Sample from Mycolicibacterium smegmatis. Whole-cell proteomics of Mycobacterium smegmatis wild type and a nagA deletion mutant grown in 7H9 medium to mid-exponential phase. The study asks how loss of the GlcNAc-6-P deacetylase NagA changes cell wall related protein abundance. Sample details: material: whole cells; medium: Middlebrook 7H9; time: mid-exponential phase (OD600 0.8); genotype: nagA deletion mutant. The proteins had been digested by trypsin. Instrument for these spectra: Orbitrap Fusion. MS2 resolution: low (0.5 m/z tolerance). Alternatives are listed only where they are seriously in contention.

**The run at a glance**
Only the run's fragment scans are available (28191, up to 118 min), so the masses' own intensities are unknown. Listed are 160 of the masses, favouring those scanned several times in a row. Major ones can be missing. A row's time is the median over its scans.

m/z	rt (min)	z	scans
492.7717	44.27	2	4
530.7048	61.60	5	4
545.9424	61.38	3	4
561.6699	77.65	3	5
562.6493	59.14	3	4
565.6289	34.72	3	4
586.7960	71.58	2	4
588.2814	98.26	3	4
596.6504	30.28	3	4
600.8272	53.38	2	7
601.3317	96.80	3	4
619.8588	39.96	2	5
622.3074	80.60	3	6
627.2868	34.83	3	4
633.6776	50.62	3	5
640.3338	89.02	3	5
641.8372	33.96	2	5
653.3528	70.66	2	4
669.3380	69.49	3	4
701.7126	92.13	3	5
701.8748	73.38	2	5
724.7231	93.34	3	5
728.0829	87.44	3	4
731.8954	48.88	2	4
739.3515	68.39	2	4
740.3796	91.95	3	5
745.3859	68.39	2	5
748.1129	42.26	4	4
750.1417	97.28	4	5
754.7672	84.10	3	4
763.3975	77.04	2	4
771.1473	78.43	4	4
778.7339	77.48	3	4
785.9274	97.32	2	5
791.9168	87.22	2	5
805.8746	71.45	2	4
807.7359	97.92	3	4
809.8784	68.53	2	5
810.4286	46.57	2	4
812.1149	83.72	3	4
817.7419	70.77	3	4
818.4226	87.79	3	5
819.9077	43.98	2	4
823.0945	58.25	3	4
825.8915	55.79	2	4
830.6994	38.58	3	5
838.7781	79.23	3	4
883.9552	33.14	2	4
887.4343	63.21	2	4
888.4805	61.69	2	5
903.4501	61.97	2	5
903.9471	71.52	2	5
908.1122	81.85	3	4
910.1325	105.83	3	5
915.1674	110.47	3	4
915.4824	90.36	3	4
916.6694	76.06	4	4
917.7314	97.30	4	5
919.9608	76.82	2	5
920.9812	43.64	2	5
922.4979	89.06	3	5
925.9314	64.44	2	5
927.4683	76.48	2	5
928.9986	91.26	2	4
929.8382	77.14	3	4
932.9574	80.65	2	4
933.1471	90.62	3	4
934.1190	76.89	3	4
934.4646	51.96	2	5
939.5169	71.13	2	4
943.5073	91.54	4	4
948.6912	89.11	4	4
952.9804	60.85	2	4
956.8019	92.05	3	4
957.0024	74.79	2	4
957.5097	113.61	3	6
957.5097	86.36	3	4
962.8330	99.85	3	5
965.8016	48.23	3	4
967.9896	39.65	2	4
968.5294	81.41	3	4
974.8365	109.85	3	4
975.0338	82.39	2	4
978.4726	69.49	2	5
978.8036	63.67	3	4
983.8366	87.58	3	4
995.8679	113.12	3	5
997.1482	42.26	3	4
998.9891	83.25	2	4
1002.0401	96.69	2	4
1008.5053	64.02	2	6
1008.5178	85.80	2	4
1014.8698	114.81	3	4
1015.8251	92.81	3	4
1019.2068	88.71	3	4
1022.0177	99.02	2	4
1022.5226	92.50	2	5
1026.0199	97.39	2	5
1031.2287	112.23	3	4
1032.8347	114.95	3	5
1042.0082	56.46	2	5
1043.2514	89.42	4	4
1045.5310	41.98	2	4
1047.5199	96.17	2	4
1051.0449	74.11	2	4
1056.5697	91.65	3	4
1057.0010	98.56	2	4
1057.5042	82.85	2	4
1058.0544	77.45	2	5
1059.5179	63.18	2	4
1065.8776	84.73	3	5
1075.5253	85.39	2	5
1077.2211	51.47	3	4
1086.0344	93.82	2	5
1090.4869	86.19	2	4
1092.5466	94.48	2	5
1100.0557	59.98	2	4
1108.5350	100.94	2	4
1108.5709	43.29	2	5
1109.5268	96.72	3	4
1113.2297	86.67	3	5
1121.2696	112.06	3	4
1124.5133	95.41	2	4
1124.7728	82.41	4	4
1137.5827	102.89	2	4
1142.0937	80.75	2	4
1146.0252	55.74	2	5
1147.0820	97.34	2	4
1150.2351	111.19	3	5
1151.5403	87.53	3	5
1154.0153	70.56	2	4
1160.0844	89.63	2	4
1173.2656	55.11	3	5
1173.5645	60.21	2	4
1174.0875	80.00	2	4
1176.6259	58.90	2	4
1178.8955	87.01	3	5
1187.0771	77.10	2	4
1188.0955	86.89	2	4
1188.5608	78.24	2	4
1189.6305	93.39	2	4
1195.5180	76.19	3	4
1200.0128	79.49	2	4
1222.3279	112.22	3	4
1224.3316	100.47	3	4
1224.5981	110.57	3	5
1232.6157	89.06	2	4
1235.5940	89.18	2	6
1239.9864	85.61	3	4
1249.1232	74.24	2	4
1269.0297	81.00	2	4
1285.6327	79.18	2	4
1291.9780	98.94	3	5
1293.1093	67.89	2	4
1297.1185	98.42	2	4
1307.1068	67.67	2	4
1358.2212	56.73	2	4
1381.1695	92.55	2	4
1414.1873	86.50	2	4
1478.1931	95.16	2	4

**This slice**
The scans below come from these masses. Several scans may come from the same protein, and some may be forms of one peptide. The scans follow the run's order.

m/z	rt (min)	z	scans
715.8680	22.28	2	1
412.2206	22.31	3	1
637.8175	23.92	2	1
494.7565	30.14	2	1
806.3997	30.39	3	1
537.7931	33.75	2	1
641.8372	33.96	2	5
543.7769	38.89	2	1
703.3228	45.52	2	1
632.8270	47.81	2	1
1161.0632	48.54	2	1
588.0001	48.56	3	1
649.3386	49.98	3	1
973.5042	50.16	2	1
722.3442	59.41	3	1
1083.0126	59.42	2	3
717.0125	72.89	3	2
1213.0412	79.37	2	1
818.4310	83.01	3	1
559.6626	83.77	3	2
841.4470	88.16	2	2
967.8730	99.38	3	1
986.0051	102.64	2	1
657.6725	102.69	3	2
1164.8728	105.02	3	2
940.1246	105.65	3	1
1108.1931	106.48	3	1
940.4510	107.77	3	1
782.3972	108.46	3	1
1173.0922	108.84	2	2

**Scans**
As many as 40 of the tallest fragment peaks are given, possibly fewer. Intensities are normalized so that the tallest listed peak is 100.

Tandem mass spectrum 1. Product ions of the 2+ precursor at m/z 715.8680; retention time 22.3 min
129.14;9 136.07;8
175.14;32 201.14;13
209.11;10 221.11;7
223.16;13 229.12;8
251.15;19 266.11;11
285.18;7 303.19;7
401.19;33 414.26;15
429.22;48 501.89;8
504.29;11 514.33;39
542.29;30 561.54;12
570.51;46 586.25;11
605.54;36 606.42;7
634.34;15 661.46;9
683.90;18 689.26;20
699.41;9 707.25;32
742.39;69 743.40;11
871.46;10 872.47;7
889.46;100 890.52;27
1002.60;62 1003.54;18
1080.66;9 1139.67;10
Ion assignments:
* 889.46 = y7
* 742.39 = y6
* 1002.60 = y8
* 429.22 = b4
* 570.51 = y9²⁺
* 514.33 = a5
* 605.54 = y5
* 401.19 = a4
* 707.25 = p-H2O²⁺
* 175.14 = y1
* 542.29 = b5
* 890.52 = y7+i
* 689.26 = b6
* 1003.54 = y8+i
* 634.34 = y11²⁺
* 561.54 = y9-H2O²⁺
* 504.29 = y4
* 743.40 = y6+i
* 871.46 = y7-H2O
* 1139.67 = y9
* 501.89 = y8²⁺
* 285.18 = y2-H2O
* 221.11 = b2
* 606.42 = y5+i
* 303.19 = y2
Peptide: YGAHLFHTSNKR
Estimated confidence: 99%
Runners-up: nothing close

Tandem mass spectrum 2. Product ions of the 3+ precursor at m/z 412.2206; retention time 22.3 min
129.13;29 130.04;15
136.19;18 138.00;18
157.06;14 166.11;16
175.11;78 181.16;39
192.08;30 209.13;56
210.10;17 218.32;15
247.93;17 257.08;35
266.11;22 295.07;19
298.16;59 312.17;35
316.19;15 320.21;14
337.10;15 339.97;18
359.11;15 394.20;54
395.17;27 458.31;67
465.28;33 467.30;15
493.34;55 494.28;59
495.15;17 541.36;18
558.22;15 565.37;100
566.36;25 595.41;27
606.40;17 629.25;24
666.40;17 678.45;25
Ion assignments:
* 175.11 = y1
* 209.13 = b2
* 493.34 = b6
* 394.20 = b5
* 181.16 = a2
* 312.17 = y2
* 629.25 = y5
* 266.11 = b3
* 606.40 = b7
* 558.22 = y4
* 337.10 = b4
* 157.06 = y1-H2O or y2²⁺
Peptide: AHGAGVIAM[Oxidation]VHR
Estimated confidence: 99%
Runners-up: nothing close

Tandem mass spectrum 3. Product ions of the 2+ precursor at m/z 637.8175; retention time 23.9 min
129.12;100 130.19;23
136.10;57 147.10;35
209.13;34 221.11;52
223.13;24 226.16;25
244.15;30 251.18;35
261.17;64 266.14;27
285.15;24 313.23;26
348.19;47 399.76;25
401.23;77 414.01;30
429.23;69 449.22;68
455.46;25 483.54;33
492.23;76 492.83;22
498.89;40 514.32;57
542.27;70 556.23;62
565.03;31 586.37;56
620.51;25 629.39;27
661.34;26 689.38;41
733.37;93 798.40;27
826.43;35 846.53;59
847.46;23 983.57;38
Against scan 1, the neutral mass is about 156.10 Da lighter. Recurring here: scan 1's b2, b4, b5 and b6. Moved by the same mass: that scan's y2 to 147.10 (y1 here), y4 to 348.19 (y3 here), y5 to 449.22 (y4 here), y6 to 586.37 (y5 here), y7 to 733.37 (y6 here).
Ion assignments:
* 129.12 = y1-H2O
* 733.37 = y6
* 401.23 = a4
* 492.23 = y8²⁺
* 542.27 = b5
* 429.23 = b4
* 449.22 = y4
* 261.17 = y2
* 846.53 = y7
* 586.37 = y5
* 221.11 = b2
* 348.19 = y3
* 689.38 = b6
* 983.57 = y8
* 826.43 = b7
* 147.10 = y1
* 565.03 = b10²⁺
* 414.01 = b7²⁺
* 798.40 = a7
* 661.34 = a6
* 847.46 = y7+i
Peptide: YGAHLFHTSNK
Estimated confidence: 99%
Runners-up: nothing close

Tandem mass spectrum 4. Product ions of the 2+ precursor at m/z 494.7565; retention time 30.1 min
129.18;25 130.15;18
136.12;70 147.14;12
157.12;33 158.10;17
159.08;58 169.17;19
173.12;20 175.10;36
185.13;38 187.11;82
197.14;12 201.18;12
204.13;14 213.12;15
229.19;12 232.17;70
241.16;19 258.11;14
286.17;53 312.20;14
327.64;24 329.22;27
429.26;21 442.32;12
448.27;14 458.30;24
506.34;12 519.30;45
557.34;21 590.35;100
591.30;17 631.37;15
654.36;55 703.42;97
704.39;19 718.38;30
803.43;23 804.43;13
Ion assignments:
* 590.35 = y6
* 703.42 = y7
* 187.11 = b2
* 232.17 = y2
* 159.08 = a2
* 286.17 = b3
* 519.30 = y5
* 175.10 = y1
* 157.12 = y1-H2O
* 329.22 = y3-H2O
* 704.39 = y7+i
* 169.17 = b2-H2O
* 591.30 = y6+i
* 448.27 = y4
* 258.11 = a3
* 442.32 = a5
Peptide: DAVLAATDGR
Estimated confidence: 99%
Runners-up: nothing close

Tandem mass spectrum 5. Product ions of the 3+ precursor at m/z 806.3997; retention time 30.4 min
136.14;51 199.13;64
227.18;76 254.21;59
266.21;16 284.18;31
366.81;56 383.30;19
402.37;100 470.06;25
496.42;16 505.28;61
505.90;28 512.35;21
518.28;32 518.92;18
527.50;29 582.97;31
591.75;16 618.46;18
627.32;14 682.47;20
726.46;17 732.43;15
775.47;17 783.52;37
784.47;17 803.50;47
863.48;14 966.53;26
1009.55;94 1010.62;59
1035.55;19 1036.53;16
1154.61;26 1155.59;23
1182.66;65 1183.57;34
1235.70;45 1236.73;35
Ion assignments:
* 402.37 = b8²⁺
* 1009.55 = y9
* 1182.66 = b11
* 505.28 = y9²⁺
* 1010.62 = y9+i
* 254.21 = b2
* 366.81 = b7²⁺
* 136.14 = immonium Y
* 803.50 = b8
* 1235.70 = y11
* 783.52 = y7
* 1236.73 = y11+i
* 1183.57 = b11+i
* 284.18 = y2
* 582.97 = b11-H2O²⁺
* 527.50 = b10²⁺
* 1154.61 = a11
* 966.53 = b9
* 512.35 = y4
* 682.47 = y6
* 1035.55 = b10-H2O
* 383.30 = y3
* 618.46 = b6 or y11²⁺
* 775.47 = a8
* 726.46 = y13²⁺
* 784.47 = y7+i
* 266.21 = y2-H2O
* 591.75 = b11²⁺
* 732.43 = b7
Peptide: RPHIGGNAYSEPEPETGIEVHK
Estimated confidence: 99%
Runners-up: nothing close

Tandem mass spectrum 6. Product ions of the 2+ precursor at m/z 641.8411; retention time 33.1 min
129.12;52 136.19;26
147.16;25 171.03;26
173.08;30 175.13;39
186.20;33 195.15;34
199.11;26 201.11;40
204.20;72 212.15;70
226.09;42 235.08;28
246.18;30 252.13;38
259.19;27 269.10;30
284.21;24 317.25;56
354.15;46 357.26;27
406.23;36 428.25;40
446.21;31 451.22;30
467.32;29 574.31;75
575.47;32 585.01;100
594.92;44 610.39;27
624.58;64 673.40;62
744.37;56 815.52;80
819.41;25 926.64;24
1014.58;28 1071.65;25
Ion assignments:
* 585.01 = y13²⁺
* 815.52 = y9
* 574.31 = y6
* 204.20 = y2
* 212.15 = b2
* 673.40 = y7
* 317.25 = y3
* 744.37 = y8
* 129.12 = y1-H2O
* 252.13 = b3-NH3
* 195.15 = b2-NH3
* 186.20 = y2-H2O
* 575.47 = y6+i
* 446.21 = y4
* 451.22 = b5-NH3
* 269.10 = b3
* 1014.58 = y11
* 610.39 = b7
* 819.41 = b10-H2O
* 147.16 = y1
* 1071.65 = y12
Peptide: NPGAQAAVGAELGK
Estimated confidence: 99%
Runners-up: nothing close

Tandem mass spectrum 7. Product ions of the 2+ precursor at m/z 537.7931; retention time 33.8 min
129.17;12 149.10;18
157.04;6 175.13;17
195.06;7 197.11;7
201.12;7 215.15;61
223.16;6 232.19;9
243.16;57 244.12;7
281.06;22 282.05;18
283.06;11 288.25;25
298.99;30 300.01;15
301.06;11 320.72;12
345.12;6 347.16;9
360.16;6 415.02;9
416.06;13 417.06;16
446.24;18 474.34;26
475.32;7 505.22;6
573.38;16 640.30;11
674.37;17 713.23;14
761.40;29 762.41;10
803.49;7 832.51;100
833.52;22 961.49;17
Ion assignments:
* 832.51 = y8
* 215.15 = a2
* 243.16 = b2
* 761.40 = y7
* 474.34 = y4
* 288.25 = y2
* 833.52 = y8+i
* 674.37 = y6
* 175.13 = y1
* 961.49 = y9
* 573.38 = y5
* 640.30 = b7-H2O
* 762.41 = y7+i
* 475.32 = y4+i
* 157.04 = y1-H2O
Peptide: LEASTVGEIR
Estimated confidence: 99%
Runners-up: nothing close

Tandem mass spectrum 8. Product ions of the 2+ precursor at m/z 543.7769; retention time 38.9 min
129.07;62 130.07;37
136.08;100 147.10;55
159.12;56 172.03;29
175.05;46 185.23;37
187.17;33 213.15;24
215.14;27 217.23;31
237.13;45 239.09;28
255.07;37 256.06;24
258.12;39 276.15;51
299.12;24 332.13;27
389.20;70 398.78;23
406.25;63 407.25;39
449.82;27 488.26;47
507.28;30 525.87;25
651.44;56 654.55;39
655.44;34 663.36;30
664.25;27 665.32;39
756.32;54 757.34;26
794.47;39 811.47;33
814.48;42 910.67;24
Ion assignments:
* 136.08 = immonium Y
* 389.20 = y3
* 129.07 = y1-H2O
* 651.44 = y5
* 147.10 = y1
* 276.15 = y2
* 488.26 = y4
* 814.48 = y6
* 255.07 = b3-H2O
* 811.47 = b7
* 172.03 = b2
* 398.78 = y6-H2O²⁺
Peptide: NGTYYVLEK
Estimated confidence: 99%
Runners-up: nothing close

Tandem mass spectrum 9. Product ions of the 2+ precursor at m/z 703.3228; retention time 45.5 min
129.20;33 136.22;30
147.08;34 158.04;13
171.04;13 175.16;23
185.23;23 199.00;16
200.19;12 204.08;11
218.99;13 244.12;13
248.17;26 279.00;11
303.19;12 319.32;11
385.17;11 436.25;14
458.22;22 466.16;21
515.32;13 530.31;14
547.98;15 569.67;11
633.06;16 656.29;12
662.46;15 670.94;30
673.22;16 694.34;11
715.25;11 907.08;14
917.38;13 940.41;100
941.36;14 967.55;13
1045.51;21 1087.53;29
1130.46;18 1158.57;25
Ion assignments:
* 940.41 = b8
* 147.08 = y1
* 129.20 = y1-H2O
* 136.22 = immonium Y
* 1087.53 = b9
* 248.17 = y2
* 1158.57 = b10
* 458.22 = b4
* 466.16 = y4
* 1045.51 = y9-H2O
* 662.46 = b6
* 941.36 = b8+i
* 515.32 = b5
* 319.32 = y3
* 694.34 = p-H2O²⁺
Peptide: GREDGFYDFATK
Estimated confidence: 99%
Runners-up: nothing close

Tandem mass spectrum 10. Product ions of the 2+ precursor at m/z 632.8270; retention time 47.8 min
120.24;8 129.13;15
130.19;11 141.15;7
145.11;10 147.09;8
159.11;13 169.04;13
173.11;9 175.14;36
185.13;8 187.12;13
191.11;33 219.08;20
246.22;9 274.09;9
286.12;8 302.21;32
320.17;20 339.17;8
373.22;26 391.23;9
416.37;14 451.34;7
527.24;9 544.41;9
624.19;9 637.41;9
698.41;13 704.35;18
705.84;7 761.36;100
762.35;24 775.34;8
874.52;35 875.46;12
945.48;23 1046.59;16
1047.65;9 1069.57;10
Ion assignments:
* 761.36 = y7
* 175.14 = y1
* 874.52 = y8
* 191.11 = a2
* 302.21 = b3-H2O
* 373.22 = b4-H2O
* 762.35 = y7+i
* 945.48 = y9
* 320.17 = b3
* 219.08 = b2
* 704.35 = y6
* 1046.59 = y10
* 416.37 = y4
* 875.46 = y8+i
* 1047.65 = y10+i
* 544.41 = y5
* 246.22 = y2
* 527.24 = y5-NH3
* 391.23 = b4
* 120.24 = immonium F
Peptide: AFTAIGC[Carbamidomethyl]QGLAR
Estimated confidence: 99%
Runners-up: nothing close

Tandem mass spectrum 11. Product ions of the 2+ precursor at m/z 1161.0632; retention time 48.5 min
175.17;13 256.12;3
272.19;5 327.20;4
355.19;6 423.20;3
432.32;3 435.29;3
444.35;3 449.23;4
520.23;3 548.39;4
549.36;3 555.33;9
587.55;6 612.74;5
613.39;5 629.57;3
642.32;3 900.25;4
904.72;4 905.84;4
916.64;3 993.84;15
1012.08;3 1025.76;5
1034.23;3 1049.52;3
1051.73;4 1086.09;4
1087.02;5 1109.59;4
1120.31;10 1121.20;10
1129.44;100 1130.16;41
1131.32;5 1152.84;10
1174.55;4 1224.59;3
Ion assignments:
* 175.17 = y1
* 555.33 = y4-H2O
* 272.19 = b3
* 1025.76 = y17²⁺
* 548.39 = b5
* 444.35 = y3
* 520.23 = a5
* 629.57 = b6-H2O
* 435.29 = b4
Peptide: VGDYLVATVDDSTHQM[Oxidation]EIRR
Estimated confidence: 90%
Runners-up: nothing close

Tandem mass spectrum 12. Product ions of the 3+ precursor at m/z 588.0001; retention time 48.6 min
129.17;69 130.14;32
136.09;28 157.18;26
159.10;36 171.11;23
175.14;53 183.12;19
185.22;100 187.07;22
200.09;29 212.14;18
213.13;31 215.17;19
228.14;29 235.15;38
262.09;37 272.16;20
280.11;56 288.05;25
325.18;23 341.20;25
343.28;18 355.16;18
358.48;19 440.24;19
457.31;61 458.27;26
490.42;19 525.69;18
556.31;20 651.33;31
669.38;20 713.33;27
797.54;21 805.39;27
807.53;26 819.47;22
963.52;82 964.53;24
Ion assignments:
* 129.17 = y1-H2O
* 457.31 = y4
* 651.33 = y6
* 200.09 = b2
* 228.14 = y2-H2O
* 713.33 = b7
* 807.53 = y8
* 458.27 = y4+i
* 556.31 = b11²⁺
* 440.24 = y4-NH3
* 183.12 = b2-NH3
* 525.69 = y10²⁺
Peptide: AKDTLALIEGVGHPNVK
Estimated confidence: 90%
Runners-up: nothing close

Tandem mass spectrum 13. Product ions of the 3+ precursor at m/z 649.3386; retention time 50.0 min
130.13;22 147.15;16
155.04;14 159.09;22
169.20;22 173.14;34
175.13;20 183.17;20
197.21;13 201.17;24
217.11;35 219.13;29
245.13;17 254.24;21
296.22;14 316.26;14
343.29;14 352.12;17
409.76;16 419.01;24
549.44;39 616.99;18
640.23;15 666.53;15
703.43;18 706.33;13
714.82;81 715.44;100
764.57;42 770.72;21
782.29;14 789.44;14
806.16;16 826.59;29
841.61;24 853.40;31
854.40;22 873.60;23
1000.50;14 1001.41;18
Ion assignments:
* 714.82 = y13²⁺
* 764.57 = y14²⁺
* 173.14 = a2
* 201.17 = b2
* 873.60 = y16²⁺
* 254.24 = b3-H2O
* 175.13 = y1
* 183.17 = b2-H2O
* 703.43 = y6
* 616.99 = y11²⁺
* 409.76 = y7²⁺
* 666.53 = y12²⁺
Peptide: VTAM[Oxidation]VPVVLSDDAETARR
Estimated confidence: 90%
Runners-up: nothing close

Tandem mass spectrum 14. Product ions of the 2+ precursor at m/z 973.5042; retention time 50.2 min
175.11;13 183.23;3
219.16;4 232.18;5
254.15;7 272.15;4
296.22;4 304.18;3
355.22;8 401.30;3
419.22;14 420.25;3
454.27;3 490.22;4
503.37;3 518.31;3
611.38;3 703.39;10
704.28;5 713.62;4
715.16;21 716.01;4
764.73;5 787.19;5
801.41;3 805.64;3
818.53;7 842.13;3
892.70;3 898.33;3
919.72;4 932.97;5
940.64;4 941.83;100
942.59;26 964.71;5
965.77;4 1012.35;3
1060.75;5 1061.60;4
The same neutral mass as scan 13, at another charge and at about the same time. Recurring here: scan 13's y1, y6 and y13²⁺.
Ion assignments:
* 715.16 = y13²⁺
* 419.22 = b4
* 175.11 = y1
* 703.39 = y6
* 254.15 = b3-H2O
* 818.53 = y7
* 704.28 = y6+i
* 490.22 = a5
* 272.15 = b3
* 518.31 = b5
* 503.37 = y4
* 183.23 = b2-H2O
* 401.30 = b4-H2O
* 420.25 = b4+i
* 801.41 = y7-NH3
Peptide: VTAM[Oxidation]VPVVLSDDAETARR
Estimated confidence: 90%
Runners-up: nothing close

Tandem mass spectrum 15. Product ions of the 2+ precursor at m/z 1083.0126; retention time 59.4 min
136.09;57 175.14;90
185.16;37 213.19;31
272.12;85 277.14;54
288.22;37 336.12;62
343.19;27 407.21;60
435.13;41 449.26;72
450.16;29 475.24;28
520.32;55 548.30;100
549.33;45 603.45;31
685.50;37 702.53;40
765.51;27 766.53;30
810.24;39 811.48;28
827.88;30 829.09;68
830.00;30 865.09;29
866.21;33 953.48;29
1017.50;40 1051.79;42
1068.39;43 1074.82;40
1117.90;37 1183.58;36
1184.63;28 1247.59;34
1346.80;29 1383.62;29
Against scan 11, the neutral mass is about 156.10 Da lighter. The peaks in common include scan 11's b3, b4, b5 and y1. Moved by the same mass: that scan's y3 to 288.22 (y2 here).
Ion assignments:
* 548.30 = b5
* 175.14 = y1
* 272.12 = b3
* 407.21 = a4
* 136.09 = immonium Y
* 520.32 = a5
* 549.33 = b5+i
* 435.13 = b4
* 1017.50 = y8
* 288.22 = y2
* 1247.59 = y10
* 866.21 = y15²⁺
* 1346.80 = y11
Peptide: VGDYLVATVDDSTHQM[Oxidation]EIR
Estimated confidence: 99%
Runners-up: nothing close

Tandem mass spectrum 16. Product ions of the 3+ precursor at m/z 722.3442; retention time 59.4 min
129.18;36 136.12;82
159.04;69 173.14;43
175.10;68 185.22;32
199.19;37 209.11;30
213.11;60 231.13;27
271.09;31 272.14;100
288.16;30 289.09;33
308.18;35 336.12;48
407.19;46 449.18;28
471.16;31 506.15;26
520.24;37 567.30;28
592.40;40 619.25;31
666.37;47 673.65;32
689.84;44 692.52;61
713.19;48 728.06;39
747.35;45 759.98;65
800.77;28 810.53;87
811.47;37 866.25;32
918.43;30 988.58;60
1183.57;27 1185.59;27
Same neutral mass as scan 15, in a different charge state and at about the same time. The peaks in common include that scan's b3, y1, y2 and y15²⁺.
Ion assignments:
* 272.14 = b3
* 136.12 = immonium Y
* 175.10 = y1
* 759.98 = y13²⁺
* 692.52 = y5
* 129.18 = a2
* 673.65 = y11²⁺
* 866.25 = y15²⁺
* 288.16 = y2
* 918.43 = b9
* 209.11 = y3²⁺
Peptide: VGDYLVATVDDSTHQM[Oxidation]EIR
Estimated confidence: 99%
Runners-up: nothing close

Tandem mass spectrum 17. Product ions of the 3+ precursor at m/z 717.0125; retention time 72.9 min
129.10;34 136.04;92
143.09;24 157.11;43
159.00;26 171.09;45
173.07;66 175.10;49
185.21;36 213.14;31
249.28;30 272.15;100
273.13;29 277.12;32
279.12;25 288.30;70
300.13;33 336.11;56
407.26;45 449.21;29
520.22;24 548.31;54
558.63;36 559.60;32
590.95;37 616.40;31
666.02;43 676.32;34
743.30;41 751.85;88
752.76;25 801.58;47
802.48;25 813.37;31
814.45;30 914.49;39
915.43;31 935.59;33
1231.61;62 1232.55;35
Against scan 15, the neutral mass is about 15.99 Da lighter. Shared peaks include that scan's b3, y1 and y2. Shifted by that mass: scan 15's y10 to 1231.61.
Ion assignments:
* 272.15 = b3
* 136.04 = immonium Y
* 751.85 = y13²⁺
* 288.30 = y2
* 1231.61 = y10
* 548.31 = y4 or b5
* 175.10 = y1
* 801.58 = y14²⁺ or b15²⁺
* 407.26 = y6²⁺ or a4
* 666.02 = y11²⁺
* 157.11 = b2
* 914.49 = y7
* 558.63 = y9²⁺
* 1232.55 = y10+i
* 129.10 = a2
* 676.32 = y5
* 813.37 = y6
* 616.40 = y10²⁺
* 520.22 = a5
Peptide: VGDYLVATVDDSTHQMEIR
Estimated confidence: 99%
Runners-up: nothing close

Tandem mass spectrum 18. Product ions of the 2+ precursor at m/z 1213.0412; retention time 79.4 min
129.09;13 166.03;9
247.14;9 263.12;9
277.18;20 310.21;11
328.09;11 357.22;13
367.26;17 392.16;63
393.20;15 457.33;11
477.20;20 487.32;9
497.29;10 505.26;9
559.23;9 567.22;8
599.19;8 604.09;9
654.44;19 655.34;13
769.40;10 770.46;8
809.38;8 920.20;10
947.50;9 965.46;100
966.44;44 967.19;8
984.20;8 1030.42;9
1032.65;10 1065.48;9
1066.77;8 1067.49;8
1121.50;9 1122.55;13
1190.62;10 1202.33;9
Ion assignments:
* 965.46 = y9
* 392.16 = b3
* 966.44 = y9+i
* 277.18 = b2
* 477.20 = a4
* 654.44 = y6
* 367.26 = y3
* 393.20 = b3+i
* 129.09 = y1-H2O
* 310.21 = y2
* 769.40 = y7
* 1121.50 = y11
* 947.50 = y9-H2O
* 487.32 = b4-H2O
* 505.26 = b4
* 1066.77 = y20-NH3²⁺
* 567.22 = y5
Peptide: FEDIVM[Oxidation]DSSTYGVPVDSAEGYK
Estimated confidence: 99%
Runners-up: nothing close

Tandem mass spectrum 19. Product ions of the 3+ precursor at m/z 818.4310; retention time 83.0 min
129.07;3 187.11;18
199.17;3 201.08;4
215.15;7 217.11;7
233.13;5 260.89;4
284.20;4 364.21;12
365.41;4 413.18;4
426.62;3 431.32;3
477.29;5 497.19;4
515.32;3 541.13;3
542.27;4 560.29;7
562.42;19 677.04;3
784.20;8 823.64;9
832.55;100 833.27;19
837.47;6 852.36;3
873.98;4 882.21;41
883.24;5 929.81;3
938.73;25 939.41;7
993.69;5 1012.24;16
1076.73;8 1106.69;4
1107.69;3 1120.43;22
Ion assignments:
* 832.55 = y16²⁺
* 882.21 = y17²⁺
* 938.73 = y18²⁺
* 1120.43 = y21²⁺
* 562.42 = y11²⁺
* 187.11 = a2
* 1012.24 = y19²⁺
* 823.64 = y16-H2O²⁺
* 1076.73 = y20²⁺
* 784.20 = y15²⁺
* 215.15 = b2
* 560.29 = b5-H2O
* 497.19 = y4
* 284.20 = b3-H2O
* 413.18 = b4-H2O
* 431.32 = b4
* 852.36 = y8
* 677.04 = y13²⁺
Peptide: TLSEFIVPTINDAAEAAGRPQPR
Estimated confidence: 99%
Runners-up: nothing close

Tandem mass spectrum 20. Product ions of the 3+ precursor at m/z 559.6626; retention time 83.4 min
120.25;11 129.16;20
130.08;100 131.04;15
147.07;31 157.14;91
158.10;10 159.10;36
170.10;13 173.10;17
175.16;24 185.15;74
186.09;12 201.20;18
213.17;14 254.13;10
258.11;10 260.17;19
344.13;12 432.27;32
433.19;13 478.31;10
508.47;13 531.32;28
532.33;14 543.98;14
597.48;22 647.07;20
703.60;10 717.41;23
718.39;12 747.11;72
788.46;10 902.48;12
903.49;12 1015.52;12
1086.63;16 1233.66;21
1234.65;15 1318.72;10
Ion assignments:
* 130.08 = y1-NH3
* 157.14 = a2
* 185.15 = b2
* 747.11 = y13²⁺
* 147.07 = y1
* 597.48 = y10²⁺
* 129.16 = y1-H2O
* 647.07 = y11²⁺
* 260.17 = y2
* 120.25 = immonium F
* 703.60 = y12²⁺
* 254.13 = b3-H2O
* 478.31 = y4
Peptide: AISLVGRPLYEAFIK
Estimated confidence: 99%
Runners-up: nothing close

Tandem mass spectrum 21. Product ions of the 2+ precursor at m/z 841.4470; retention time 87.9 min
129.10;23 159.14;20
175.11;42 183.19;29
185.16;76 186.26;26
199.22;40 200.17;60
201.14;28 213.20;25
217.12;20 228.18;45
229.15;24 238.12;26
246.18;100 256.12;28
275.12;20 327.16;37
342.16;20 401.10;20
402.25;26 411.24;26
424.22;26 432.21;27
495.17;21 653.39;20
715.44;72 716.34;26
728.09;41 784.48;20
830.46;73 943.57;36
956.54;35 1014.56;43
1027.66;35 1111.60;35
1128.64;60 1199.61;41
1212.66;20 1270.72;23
Ion assignments:
* 246.18 = y2
* 830.46 = y8
* 715.44 = y7
* 1128.64 = y11
* 200.17 = a2
* 228.18 = b2
* 1014.56 = y10
* 175.11 = y1
* 1199.61 = y12
* 728.09 = y15²⁺
* 943.57 = y9
* 1111.60 = y11-NH3
* 432.21 = y4
* 716.34 = y7+i
* 1270.72 = y13
Peptide: INPSAANAIDGLIADAR
Estimated confidence: 99%
Runners-up: nothing close

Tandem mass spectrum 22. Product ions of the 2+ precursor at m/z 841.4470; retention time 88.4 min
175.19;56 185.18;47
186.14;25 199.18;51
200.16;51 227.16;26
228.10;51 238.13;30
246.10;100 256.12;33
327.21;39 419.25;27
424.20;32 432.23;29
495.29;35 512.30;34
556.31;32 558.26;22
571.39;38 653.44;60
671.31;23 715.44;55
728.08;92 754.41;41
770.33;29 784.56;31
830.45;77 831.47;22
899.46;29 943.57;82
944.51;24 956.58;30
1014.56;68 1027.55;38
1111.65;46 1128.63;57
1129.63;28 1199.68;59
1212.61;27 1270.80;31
Same precursor as scan 21 and at about the same time. Shared peaks include scan 21's y7, y8, y9, y10, y11, y12, y13 and y15²⁺.
Ion assignments:
* 246.10 = y2
* 728.08 = y15²⁺
* 943.57 = y9
* 830.45 = y8
* 1014.56 = y10
* 1199.68 = y12
* 1128.63 = y11
* 175.19 = y1
* 715.44 = y7
* 228.10 = b2
* 1270.80 = y13
* 432.23 = y4
* 1129.63 = y11+i
* 944.51 = y9+i
* 831.47 = y8+i
Peptide: INPSAANAIDGLIADAR
Estimated confidence: 99%
Runners-up: nothing close

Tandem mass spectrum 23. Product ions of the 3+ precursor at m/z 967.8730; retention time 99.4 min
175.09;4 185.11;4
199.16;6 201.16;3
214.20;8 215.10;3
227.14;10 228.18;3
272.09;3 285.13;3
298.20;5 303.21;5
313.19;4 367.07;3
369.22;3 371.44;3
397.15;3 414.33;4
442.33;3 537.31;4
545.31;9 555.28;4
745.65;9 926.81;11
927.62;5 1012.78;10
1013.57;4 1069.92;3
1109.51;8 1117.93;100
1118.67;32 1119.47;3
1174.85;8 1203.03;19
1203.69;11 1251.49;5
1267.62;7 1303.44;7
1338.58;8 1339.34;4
Ion assignments:
* 1117.93 = y20²⁺
* 1203.03 = y22²⁺
* 926.81 = y16²⁺
* 1012.78 = y18²⁺
* 227.14 = b2
* 545.31 = y4
* 745.65 = b15²⁺ or y20³⁺
* 199.16 = a2
* 303.21 = y2
* 298.20 = b3
* 414.33 = y3-H2O
* 537.31 = b6-H2O
* 175.09 = y1
* 555.28 = b6
* 285.13 = y2-H2O
* 369.22 = b4
Peptide: LLAAEGLPIGDQVVLRPGVETLDLEQR
Estimated confidence: 90%
Runners-up: nothing close

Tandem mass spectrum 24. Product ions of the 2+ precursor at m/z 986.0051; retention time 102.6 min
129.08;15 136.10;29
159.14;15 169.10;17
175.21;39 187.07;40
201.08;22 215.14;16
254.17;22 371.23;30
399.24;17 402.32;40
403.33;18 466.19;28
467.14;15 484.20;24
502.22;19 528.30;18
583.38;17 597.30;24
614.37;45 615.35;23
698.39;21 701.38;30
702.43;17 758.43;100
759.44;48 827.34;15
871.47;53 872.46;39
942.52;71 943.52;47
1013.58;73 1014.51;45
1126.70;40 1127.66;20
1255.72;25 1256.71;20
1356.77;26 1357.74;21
Ion assignments:
* 758.43 = y7
* 1013.58 = y10
* 942.52 = y9
* 871.47 = y8
* 759.44 = y7+i
* 943.52 = y9+i
* 1014.51 = y10+i
* 614.37 = y5
* 187.07 = b2
* 1126.70 = y11
* 402.32 = y3
* 175.21 = y1
* 701.38 = y6
* 1356.77 = y13
* 1255.72 = y12
* 484.20 = b5-H2O
* 597.30 = b6-H2O
* 615.35 = b6
* 1357.74 = b14
* 698.39 = b7-H2O
* 1256.71 = y12+i
* 1127.66 = y11+i
* 502.22 = b5
* 169.10 = b2-H2O
* 702.43 = y6+i
* 159.14 = a2
* 827.34 = b8-H2O
Peptide: EGISDLTELAALGSPDQVR
Estimated confidence: 99%
Runners-up: nothing close

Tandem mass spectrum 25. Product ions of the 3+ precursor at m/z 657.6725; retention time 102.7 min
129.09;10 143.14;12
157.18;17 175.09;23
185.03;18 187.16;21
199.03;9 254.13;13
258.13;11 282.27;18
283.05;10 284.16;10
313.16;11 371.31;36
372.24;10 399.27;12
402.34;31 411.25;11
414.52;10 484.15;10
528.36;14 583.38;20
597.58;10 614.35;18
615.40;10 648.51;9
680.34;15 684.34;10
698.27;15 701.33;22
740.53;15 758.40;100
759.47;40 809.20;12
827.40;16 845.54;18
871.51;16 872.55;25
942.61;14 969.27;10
Same neutral mass as scan 24, in a different charge state and at about the same time. Shared peaks include that scan's b2, y1, y3, y5, y6, y7, y8 and y9.
Ion assignments:
* 758.40 = y7
* 759.47 = y7+i
* 402.34 = y3
* 175.09 = y1
* 701.33 = y6
* 187.16 = b2
* 845.54 = b8
* 282.27 = b3-H2O
* 614.35 = y5
* 157.18 = y1-H2O
* 871.51 = y8
* 827.40 = b8-H2O or y16-H2O²⁺
* 942.61 = y9
* 484.15 = b5-H2O
* 684.34 = y6-NH3
Peptide: EGISDLTELAALGSPDQVR
Estimated confidence: 99%
Runners-up: nothing close

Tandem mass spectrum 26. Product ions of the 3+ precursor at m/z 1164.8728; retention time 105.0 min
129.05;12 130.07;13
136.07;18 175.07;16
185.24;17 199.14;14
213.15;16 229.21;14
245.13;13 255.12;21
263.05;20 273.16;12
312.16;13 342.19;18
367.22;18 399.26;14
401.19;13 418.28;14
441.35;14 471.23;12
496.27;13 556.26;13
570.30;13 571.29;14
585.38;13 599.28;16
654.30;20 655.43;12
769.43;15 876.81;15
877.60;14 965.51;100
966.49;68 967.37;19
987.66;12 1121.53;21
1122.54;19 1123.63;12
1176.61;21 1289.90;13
Relative to scan 18, the neutral mass is about 1067.53 Da heavier. Shared peaks include scan 18's y3, y6, y7, y9 and y11.
Ion assignments:
* 965.51 = y9
* 966.49 = y9+i
* 255.12 = b3-H2O
* 1121.53 = y11
* 654.30 = y6
* 367.22 = y3
* 136.07 = immonium Y
* 599.28 = b5
* 769.43 = y7
* 571.29 = a5
* 418.28 = b4-H2O
* 496.27 = y4
* 245.13 = a3
* 130.07 = y1-NH3
* 273.16 = b3
* 129.05 = y1-H2O
Peptide: NGTYYVLEKFEDIVM[Oxidation]DSSTYGVPVDSAEGYK
Estimated confidence: 90%
Runners-up: nothing close

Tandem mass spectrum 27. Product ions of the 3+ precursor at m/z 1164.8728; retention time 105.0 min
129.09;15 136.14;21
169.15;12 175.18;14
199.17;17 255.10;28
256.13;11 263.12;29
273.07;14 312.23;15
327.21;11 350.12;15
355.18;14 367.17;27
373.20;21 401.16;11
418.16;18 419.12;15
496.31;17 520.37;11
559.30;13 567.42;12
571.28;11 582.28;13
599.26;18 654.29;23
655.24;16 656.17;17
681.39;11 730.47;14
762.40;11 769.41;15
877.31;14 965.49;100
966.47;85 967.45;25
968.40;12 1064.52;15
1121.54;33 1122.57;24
Same precursor as scan 26 and at about the same time. Shared peaks include scan 26's b3, b5, y3, y4, y6, y7, y9 and y11.
Ion assignments:
* 965.49 = y9
* 1121.54 = y11
* 255.10 = b3-H2O
* 367.17 = y3
* 1122.57 = y11+i
* 654.29 = y6
* 136.14 = immonium Y
* 418.16 = b4-H2O
* 599.26 = b5
* 496.31 = y4
* 1064.52 = y10
* 129.09 = y1-H2O
* 769.41 = y7
* 273.07 = b3
* 730.47 = b12²⁺
* 582.28 = b5-NH3
* 567.42 = y5
* 571.28 = a5
* 681.39 = b6-NH3
Peptide: NGTYYVLEKFEDIVM[Oxidation]DSSTYGVPVDSAEGYK
Estimated confidence: 90%
Runners-up: nothing close

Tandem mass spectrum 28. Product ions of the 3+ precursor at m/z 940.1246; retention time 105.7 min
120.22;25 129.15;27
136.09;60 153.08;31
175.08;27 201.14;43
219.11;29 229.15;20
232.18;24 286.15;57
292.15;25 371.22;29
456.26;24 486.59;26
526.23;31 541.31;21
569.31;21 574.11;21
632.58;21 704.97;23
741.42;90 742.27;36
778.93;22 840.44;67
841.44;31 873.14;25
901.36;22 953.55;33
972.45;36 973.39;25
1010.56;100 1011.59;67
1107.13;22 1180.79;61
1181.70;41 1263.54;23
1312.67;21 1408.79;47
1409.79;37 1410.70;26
Ion assignments:
* 1010.56 = y9
* 741.42 = y6
* 1011.59 = y9+i
* 840.44 = y7
* 1180.79 = y11
* 136.09 = immonium Y
* 1408.79 = y13
* 1181.70 = y11+i
* 1409.79 = y13+i
* 742.27 = y6+i
* 972.45 = b9
* 953.55 = y8
* 526.23 = y4
* 841.44 = y7+i
* 219.11 = a2
* 371.22 = y6²⁺
* 175.08 = y1
* 486.59 = b9²⁺
* 120.22 = immonium F
* 973.39 = b9+i
* 232.18 = y2
* 704.97 = y13²⁺
* 1263.54 = b11
* 901.36 = b8
* 632.58 = b11²⁺
* 229.15 = b2-H2O
Peptide: VFAM[Oxidation]HNGQAYQFPMGLGLVSQFFGR
Estimated confidence: 99%
Runners-up: nothing close

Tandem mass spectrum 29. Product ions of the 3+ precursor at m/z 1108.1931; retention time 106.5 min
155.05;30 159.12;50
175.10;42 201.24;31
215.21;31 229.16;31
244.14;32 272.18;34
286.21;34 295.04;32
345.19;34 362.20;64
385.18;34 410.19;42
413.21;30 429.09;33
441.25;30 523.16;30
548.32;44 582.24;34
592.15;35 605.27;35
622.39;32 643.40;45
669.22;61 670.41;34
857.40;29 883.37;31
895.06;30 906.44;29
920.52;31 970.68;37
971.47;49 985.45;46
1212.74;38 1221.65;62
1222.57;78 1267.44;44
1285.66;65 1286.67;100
Ion assignments:
* 1285.66 = y11
* 362.20 = b3
* 669.22 = y5
* 643.40 = y11²⁺
* 175.10 = y1
* 272.18 = y2
* 670.41 = y5+i
* 582.24 = y4
* 622.39 = b5
* 215.21 = b2
* 883.37 = y7
Peptide: VDFFLTDDGPVINEINTM[Oxidation]PGFTTISM[Oxidation]YPR
Estimated confidence: 90%
Runners-up: nothing close

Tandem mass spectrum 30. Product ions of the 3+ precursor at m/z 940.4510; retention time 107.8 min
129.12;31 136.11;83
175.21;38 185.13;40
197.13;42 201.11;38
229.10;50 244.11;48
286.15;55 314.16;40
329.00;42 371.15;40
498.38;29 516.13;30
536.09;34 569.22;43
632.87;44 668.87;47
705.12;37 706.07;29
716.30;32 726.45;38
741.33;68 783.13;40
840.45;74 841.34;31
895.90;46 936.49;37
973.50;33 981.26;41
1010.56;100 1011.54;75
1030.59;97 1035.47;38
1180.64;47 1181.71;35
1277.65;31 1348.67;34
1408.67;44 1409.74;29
Ion assignments:
* 1010.56 = y9
* 136.11 = immonium Y
* 1011.54 = y9+i
* 840.45 = y7
* 741.33 = y6
* 229.10 = b2-H2O
* 1180.64 = y11
* 632.87 = b11²⁺
* 1408.67 = y13
* 569.22 = b10²⁺
* 371.15 = y6²⁺
* 175.21 = y1
* 705.12 = y13²⁺
* 1181.71 = y11+i
* 973.50 = b9
* 841.34 = y7+i
* 1409.74 = y13+i
Peptide: VFAM[Oxidation]HN[Deamidated]GQAYQFPMGLGLVSQFFGR
Estimated confidence: 45%
Runners-up: VFAM[Oxidation]HNGQ[Deamidated]AYQFPMGLGLVSQFFGR - 40%; something else - 15%

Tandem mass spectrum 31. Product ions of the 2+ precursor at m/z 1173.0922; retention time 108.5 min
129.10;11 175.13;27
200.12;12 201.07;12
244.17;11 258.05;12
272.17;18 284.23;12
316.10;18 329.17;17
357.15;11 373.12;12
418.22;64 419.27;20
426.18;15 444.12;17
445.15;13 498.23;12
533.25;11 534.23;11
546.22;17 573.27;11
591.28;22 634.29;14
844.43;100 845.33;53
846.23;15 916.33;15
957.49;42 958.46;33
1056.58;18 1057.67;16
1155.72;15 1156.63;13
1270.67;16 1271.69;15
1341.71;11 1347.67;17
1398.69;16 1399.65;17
Ion assignments:
* 844.43 = y7
* 418.22 = y3
* 845.33 = y7+i
* 957.49 = y8
* 958.46 = y8+i
* 175.13 = y1
* 591.28 = b6
* 419.27 = y3+i
* 1056.58 = y9
* 1399.65 = y13+i
* 444.12 = b5
* 329.17 = b4
* 1398.69 = y13
* 1270.67 = y11
* 1155.72 = y10
* 426.18 = b5-H2O
* 1271.69 = y11+i
* 634.29 = y5
* 1156.63 = y10+i
* 200.12 = b3
* 533.25 = y4
* 1341.71 = y12
* 573.27 = b6-H2O
* 129.10 = b2
Peptide: AGAEDFVSGLGADVVLPLTDGWR
Estimated confidence: 99%
Runners-up: nothing close

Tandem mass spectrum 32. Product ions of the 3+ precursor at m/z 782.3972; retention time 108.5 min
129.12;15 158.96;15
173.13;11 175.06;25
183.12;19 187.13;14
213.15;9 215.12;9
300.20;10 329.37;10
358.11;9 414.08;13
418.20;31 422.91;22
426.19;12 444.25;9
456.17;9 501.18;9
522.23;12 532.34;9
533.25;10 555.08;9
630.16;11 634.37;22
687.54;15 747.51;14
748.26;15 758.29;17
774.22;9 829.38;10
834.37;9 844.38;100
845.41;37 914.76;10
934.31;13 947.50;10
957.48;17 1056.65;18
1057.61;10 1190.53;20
Same neutral mass as scan 31, at another charge and at about the same time. Recurring here: that scan's b5, y1, y3, y4, y5, y7, y8 and y9.
Ion assignments:
* 844.38 = y7
* 845.41 = y7+i
* 418.20 = y3
* 175.06 = y1
* 422.91 = y7²⁺
* 634.37 = y5
* 1190.53 = b13
* 1056.65 = y9
* 957.48 = y8
* 129.12 = b2
* 747.51 = y6 or y14-H2O²⁺
* 426.19 = b5-H2O
* 947.50 = b10
* 1057.61 = y9+i
* 533.25 = y4
* 444.25 = b5
* 834.37 = b9
Peptide: AGAEDFVSGLGADVVLPLTDGWR
Estimated confidence: 99%
Runners-up: nothing close

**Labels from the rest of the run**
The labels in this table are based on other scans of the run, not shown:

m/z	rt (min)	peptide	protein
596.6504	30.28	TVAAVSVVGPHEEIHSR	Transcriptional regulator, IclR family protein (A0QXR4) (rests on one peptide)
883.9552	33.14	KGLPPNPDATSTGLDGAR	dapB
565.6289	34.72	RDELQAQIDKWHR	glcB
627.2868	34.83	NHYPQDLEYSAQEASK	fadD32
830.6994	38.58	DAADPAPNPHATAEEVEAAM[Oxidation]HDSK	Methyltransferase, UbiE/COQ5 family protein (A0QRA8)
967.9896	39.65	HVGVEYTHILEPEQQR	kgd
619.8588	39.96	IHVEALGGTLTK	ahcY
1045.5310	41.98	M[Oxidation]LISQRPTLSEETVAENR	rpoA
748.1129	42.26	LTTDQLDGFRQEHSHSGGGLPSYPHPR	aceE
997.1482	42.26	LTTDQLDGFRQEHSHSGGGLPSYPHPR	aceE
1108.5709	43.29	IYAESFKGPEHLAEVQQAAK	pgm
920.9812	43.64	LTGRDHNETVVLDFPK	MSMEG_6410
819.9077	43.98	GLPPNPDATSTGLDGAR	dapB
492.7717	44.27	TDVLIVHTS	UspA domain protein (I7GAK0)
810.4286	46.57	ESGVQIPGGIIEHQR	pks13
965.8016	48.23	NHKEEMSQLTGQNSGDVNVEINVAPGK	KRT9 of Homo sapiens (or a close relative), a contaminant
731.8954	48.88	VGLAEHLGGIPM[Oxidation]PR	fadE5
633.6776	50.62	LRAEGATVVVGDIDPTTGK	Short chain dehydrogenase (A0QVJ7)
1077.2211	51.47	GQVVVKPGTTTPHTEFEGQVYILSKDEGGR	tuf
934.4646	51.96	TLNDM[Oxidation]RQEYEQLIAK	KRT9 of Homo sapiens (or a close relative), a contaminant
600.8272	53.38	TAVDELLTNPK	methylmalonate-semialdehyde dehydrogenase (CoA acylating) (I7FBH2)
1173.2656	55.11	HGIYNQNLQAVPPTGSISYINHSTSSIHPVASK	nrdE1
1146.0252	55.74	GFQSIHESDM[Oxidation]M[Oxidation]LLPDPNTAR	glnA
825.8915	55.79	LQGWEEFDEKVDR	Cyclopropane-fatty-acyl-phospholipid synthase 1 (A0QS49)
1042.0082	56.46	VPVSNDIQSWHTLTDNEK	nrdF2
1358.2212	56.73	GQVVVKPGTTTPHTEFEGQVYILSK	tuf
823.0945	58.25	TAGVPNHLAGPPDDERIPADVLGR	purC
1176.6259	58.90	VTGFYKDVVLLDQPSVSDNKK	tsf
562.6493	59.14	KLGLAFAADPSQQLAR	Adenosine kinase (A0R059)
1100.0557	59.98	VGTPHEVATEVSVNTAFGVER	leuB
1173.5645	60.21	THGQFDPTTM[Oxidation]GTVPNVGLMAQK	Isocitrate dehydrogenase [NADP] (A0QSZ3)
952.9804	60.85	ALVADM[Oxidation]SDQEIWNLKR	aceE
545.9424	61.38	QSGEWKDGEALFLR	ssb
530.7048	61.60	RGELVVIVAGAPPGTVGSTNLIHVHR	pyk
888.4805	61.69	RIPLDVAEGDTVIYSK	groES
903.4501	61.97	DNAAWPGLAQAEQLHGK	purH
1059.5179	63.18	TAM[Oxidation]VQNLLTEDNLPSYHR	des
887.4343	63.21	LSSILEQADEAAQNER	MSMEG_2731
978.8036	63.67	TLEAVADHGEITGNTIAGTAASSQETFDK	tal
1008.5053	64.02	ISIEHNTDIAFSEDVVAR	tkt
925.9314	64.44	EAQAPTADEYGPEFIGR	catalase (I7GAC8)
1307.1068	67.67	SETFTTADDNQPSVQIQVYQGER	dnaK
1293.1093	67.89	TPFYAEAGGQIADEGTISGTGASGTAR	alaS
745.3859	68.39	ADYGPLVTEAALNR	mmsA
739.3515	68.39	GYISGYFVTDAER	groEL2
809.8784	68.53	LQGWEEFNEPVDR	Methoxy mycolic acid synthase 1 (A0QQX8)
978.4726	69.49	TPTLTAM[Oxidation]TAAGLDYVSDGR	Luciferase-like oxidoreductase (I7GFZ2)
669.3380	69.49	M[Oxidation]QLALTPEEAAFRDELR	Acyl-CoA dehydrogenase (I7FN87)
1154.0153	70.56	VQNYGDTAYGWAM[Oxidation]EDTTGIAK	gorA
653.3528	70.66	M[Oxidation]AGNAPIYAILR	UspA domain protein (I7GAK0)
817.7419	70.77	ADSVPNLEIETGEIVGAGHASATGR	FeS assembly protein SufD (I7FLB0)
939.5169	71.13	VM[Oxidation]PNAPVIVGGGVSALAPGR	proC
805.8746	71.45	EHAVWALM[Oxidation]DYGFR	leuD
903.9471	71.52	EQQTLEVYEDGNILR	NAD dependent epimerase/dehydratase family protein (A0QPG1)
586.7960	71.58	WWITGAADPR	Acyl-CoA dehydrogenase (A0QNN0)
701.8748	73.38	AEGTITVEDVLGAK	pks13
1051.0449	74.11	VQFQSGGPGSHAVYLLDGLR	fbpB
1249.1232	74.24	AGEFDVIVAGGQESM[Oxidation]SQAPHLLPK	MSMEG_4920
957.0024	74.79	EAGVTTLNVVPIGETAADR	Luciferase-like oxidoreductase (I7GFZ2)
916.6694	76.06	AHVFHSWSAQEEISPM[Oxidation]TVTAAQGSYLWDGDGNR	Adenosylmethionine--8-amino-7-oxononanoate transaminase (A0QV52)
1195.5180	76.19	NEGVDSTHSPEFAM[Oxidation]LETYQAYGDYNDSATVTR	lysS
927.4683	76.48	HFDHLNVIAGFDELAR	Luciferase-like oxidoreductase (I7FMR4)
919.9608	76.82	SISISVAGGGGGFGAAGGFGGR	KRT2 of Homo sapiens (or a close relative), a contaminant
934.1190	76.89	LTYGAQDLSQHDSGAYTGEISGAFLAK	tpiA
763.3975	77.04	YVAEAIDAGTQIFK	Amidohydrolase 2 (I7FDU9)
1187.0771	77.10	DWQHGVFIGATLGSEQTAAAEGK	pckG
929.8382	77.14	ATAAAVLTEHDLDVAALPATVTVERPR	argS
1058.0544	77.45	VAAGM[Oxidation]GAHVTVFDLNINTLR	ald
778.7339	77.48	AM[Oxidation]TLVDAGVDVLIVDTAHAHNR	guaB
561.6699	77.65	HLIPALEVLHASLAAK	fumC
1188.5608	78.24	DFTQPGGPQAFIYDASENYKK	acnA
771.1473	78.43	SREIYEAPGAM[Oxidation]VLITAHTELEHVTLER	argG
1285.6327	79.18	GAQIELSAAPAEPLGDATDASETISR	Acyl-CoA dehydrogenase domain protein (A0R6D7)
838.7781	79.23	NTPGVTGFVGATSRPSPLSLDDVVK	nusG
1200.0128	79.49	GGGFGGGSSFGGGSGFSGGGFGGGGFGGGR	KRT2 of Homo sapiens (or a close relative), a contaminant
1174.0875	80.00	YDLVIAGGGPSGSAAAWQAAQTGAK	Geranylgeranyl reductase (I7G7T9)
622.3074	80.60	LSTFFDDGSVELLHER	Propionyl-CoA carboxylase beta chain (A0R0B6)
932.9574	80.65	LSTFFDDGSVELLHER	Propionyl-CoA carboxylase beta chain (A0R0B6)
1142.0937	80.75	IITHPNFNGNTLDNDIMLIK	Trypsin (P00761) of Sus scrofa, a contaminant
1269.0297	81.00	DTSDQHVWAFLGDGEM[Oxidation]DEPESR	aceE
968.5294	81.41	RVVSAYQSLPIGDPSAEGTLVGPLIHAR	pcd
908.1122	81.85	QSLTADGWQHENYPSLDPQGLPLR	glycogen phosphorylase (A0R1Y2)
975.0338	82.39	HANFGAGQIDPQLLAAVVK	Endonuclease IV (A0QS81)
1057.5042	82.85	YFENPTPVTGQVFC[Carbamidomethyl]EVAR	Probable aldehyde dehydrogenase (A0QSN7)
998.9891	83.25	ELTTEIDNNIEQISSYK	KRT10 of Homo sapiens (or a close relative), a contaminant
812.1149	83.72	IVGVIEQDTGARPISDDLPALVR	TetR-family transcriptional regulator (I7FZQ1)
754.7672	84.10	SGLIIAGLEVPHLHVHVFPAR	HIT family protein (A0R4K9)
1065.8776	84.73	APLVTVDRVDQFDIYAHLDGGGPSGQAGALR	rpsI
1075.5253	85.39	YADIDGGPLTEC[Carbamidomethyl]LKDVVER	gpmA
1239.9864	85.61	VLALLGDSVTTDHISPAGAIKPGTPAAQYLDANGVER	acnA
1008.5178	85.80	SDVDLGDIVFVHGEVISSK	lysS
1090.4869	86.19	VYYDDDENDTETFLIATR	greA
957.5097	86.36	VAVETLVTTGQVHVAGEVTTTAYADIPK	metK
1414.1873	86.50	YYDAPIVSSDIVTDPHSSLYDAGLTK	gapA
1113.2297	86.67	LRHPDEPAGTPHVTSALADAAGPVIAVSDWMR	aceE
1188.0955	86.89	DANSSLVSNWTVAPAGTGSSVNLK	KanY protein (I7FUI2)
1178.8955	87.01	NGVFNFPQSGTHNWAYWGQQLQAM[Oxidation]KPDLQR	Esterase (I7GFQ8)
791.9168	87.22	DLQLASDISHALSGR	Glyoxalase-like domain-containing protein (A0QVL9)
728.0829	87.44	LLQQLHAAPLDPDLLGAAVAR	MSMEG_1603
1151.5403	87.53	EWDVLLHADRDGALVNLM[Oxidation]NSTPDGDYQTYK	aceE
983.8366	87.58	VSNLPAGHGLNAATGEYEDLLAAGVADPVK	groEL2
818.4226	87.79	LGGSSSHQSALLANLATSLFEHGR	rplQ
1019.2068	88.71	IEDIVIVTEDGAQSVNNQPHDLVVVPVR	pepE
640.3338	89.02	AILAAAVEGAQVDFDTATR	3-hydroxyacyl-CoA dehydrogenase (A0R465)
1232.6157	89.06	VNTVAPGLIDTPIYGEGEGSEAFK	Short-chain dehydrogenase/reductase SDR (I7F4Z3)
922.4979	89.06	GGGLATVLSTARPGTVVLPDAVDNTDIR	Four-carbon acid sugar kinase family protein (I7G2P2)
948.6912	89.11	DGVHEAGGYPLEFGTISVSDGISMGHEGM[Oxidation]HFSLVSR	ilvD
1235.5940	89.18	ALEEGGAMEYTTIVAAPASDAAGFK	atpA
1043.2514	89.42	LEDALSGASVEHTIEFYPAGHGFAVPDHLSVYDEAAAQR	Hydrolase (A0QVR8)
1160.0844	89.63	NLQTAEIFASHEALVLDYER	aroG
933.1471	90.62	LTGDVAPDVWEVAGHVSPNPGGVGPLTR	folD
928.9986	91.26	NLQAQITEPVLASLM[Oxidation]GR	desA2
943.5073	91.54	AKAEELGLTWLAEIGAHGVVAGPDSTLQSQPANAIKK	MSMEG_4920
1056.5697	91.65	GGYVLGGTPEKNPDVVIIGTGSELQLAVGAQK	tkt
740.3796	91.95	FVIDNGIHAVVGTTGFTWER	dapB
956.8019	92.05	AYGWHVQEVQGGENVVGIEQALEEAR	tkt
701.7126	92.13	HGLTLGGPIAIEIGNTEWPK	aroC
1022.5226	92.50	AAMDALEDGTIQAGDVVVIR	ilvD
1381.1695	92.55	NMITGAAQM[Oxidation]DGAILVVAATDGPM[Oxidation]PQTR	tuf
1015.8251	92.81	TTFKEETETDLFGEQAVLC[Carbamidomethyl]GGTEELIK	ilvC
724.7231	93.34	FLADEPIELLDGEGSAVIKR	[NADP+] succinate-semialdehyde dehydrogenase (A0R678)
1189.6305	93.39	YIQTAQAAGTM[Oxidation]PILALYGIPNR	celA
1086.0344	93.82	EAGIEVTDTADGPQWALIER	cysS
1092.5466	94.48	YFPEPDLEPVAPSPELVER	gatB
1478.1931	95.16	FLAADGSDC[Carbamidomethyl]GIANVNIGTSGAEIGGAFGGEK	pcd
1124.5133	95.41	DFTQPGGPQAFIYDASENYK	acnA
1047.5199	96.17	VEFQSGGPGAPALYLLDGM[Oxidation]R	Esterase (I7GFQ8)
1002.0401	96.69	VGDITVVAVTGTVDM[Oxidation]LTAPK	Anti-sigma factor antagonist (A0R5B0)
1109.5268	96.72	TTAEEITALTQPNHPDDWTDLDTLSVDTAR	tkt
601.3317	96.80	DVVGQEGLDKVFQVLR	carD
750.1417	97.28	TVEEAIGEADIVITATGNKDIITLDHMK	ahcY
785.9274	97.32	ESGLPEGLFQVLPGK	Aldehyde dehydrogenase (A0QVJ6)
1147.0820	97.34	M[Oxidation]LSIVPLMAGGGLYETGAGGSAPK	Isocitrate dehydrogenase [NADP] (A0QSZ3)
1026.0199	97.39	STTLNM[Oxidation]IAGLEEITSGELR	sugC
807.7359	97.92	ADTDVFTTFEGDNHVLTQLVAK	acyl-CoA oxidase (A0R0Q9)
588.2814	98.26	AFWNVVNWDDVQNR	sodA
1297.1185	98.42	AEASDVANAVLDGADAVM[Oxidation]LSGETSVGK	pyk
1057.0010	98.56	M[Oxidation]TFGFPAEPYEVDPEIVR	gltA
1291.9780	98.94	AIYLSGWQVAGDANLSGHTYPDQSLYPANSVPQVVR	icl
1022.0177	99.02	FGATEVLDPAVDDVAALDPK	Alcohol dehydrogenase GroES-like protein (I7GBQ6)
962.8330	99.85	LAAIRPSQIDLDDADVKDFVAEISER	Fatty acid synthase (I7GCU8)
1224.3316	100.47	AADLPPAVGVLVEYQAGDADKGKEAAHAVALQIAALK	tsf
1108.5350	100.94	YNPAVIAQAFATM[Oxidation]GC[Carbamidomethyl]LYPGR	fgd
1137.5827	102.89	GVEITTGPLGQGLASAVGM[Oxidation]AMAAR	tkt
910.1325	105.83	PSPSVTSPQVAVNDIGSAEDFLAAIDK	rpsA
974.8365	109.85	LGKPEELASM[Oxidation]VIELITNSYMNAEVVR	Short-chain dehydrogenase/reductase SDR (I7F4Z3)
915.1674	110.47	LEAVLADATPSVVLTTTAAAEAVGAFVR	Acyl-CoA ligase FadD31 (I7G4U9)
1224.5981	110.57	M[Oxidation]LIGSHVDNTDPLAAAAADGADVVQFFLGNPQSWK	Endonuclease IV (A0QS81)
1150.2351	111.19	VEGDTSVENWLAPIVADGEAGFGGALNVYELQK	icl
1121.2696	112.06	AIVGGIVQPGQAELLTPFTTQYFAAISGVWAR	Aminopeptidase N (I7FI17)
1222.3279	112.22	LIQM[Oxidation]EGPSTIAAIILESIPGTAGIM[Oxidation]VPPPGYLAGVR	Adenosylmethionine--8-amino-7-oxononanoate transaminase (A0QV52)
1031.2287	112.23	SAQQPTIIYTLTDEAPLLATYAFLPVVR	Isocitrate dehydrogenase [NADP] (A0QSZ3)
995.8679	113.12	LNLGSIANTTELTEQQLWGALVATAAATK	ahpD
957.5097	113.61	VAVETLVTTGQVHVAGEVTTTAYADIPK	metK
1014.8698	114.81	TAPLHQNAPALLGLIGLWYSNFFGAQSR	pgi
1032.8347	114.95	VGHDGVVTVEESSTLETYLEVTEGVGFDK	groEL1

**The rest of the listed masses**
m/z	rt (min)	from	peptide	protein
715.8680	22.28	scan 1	YGAHLFHTSNKR	glf
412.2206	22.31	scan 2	AHGAGVIAM[Oxidation]VHR	Oxidoreductase, zinc-binding dehydrogenase family protein (A0QNM5)
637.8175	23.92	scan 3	YGAHLFHTSNK	glf
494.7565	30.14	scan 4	DAVLAATDGR	Oxidoreductase, zinc-binding dehydrogenase family protein (A0QNM5)
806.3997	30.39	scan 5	RPHIGGNAYSEPEPETGIEVHK	glf
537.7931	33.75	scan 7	LEASTVGEIR	ddl
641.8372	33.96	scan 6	NPGAQAAVGAELGK	Oxidoreductase, zinc-binding dehydrogenase family protein (A0QNM5)
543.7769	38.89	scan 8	NGTYYVLEK	ErfK/YbiS/YcfS/YnhG family protein (I7FVU1)
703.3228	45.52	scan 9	GREDGFYDFATK	ddl
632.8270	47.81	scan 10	AFTAIGC[Carbamidomethyl]QGLAR	ddl
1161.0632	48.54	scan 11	VGDYLVATVDDSTHQM[Oxidation]EIRR	ErfK/YbiS/YcfS/YnhG family protein (I7FVU1)
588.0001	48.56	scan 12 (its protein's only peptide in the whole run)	AKDTLALIEGVGHPNVK	Xylose isomerase domain protein TIM barrel (I7GDW3) (rests on one peptide)
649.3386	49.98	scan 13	VTAM[Oxidation]VPVVLSDDAETARR	Monooxygenase (A0R477)
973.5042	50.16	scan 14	VTAM[Oxidation]VPVVLSDDAETARR	Monooxygenase (A0R477)
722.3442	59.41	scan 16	VGDYLVATVDDSTHQM[Oxidation]EIR	ErfK/YbiS/YcfS/YnhG family protein (I7FVU1)
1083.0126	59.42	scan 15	VGDYLVATVDDSTHQM[Oxidation]EIR	ErfK/YbiS/YcfS/YnhG family protein (I7FVU1)
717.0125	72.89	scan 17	VGDYLVATVDDSTHQMEIR	ErfK/YbiS/YcfS/YnhG family protein (I7FVU1)
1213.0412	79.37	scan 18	FEDIVM[Oxidation]DSSTYGVPVDSAEGYK	ErfK/YbiS/YcfS/YnhG family protein (I7FVU1)
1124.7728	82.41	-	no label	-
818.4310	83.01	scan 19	TLSEFIVPTINDAAEAAGRPQPR	Monooxygenase (A0R477)
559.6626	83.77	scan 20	AISLVGRPLYEAFIK	glf
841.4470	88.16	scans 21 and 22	INPSAANAIDGLIADAR	Monooxygenase (A0R477)
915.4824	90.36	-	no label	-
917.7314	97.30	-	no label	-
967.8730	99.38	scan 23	LLAAEGLPIGDQVVLRPGVETLDLEQR	ddl
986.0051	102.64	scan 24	EGISDLTELAALGSPDQVR	Monooxygenase (A0R477)
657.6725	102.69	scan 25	EGISDLTELAALGSPDQVR	Monooxygenase (A0R477)
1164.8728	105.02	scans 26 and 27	NGTYYVLEKFEDIVM[Oxidation]DSSTYGVPVDSAEGYK	ErfK/YbiS/YcfS/YnhG family protein (I7FVU1)
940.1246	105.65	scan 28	VFAM[Oxidation]HNGQAYQFPMGLGLVSQFFGR	glf
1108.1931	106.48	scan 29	VDFFLTDDGPVINEINTM[Oxidation]PGFTTISM[Oxidation]YPR	ddl
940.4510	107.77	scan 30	VFAM[Oxidation]HN[Deamidated]GQAYQFPMGLGLVSQFFGR (site uncertain)	glf
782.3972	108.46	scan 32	AGAEDFVSGLGADVVLPLTDGWR	Oxidoreductase, zinc-binding dehydrogenase family protein (A0QNM5)
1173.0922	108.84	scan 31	AGAEDFVSGLGADVVLPLTDGWR	Oxidoreductase, zinc-binding dehydrogenase family protein (A0QNM5)

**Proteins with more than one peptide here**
- Scans 1, 3, 5, 20, 28 and 30: 5 peptides of UDP-galactopyranose mutase (glf, I7GAR6). These scans cover residues 49-82, 100-124 and 154-168 of its 412 residues.
- Scans 2, 4, 6, 31 and 32: 4 peptides of Oxidoreductase, zinc-binding dehydrogenase family protein (MSMEG_0097, A0QNM5). These scans cover residues 160-204 and 269-282 of its 321 residues.
- Scans 7, 9, 10, 23 and 29: 5 peptides of D-alanine--D-alanine ligase (ddl, A0QUZ7). These scans cover residues 158-184, 250-259, 265-276 and 305-345 of its 373 residues.
- Scans 8, 11, 15, 16, 17, 18, 26 and 27: 5 peptides of ErfK/YbiS/YcfS/YnhG family protein (MSMEI_0226, I7FVU1). These scans cover residues 202-221 and 244-274 of its 352 residues.
- Scans 13, 14, 19, 21, 22, 24 and 25: 4 peptides of Monooxygenase (MSMEG_5732, A0R477). These scans cover residues 11-27, 190-230 and 252-270 of its 306 residues.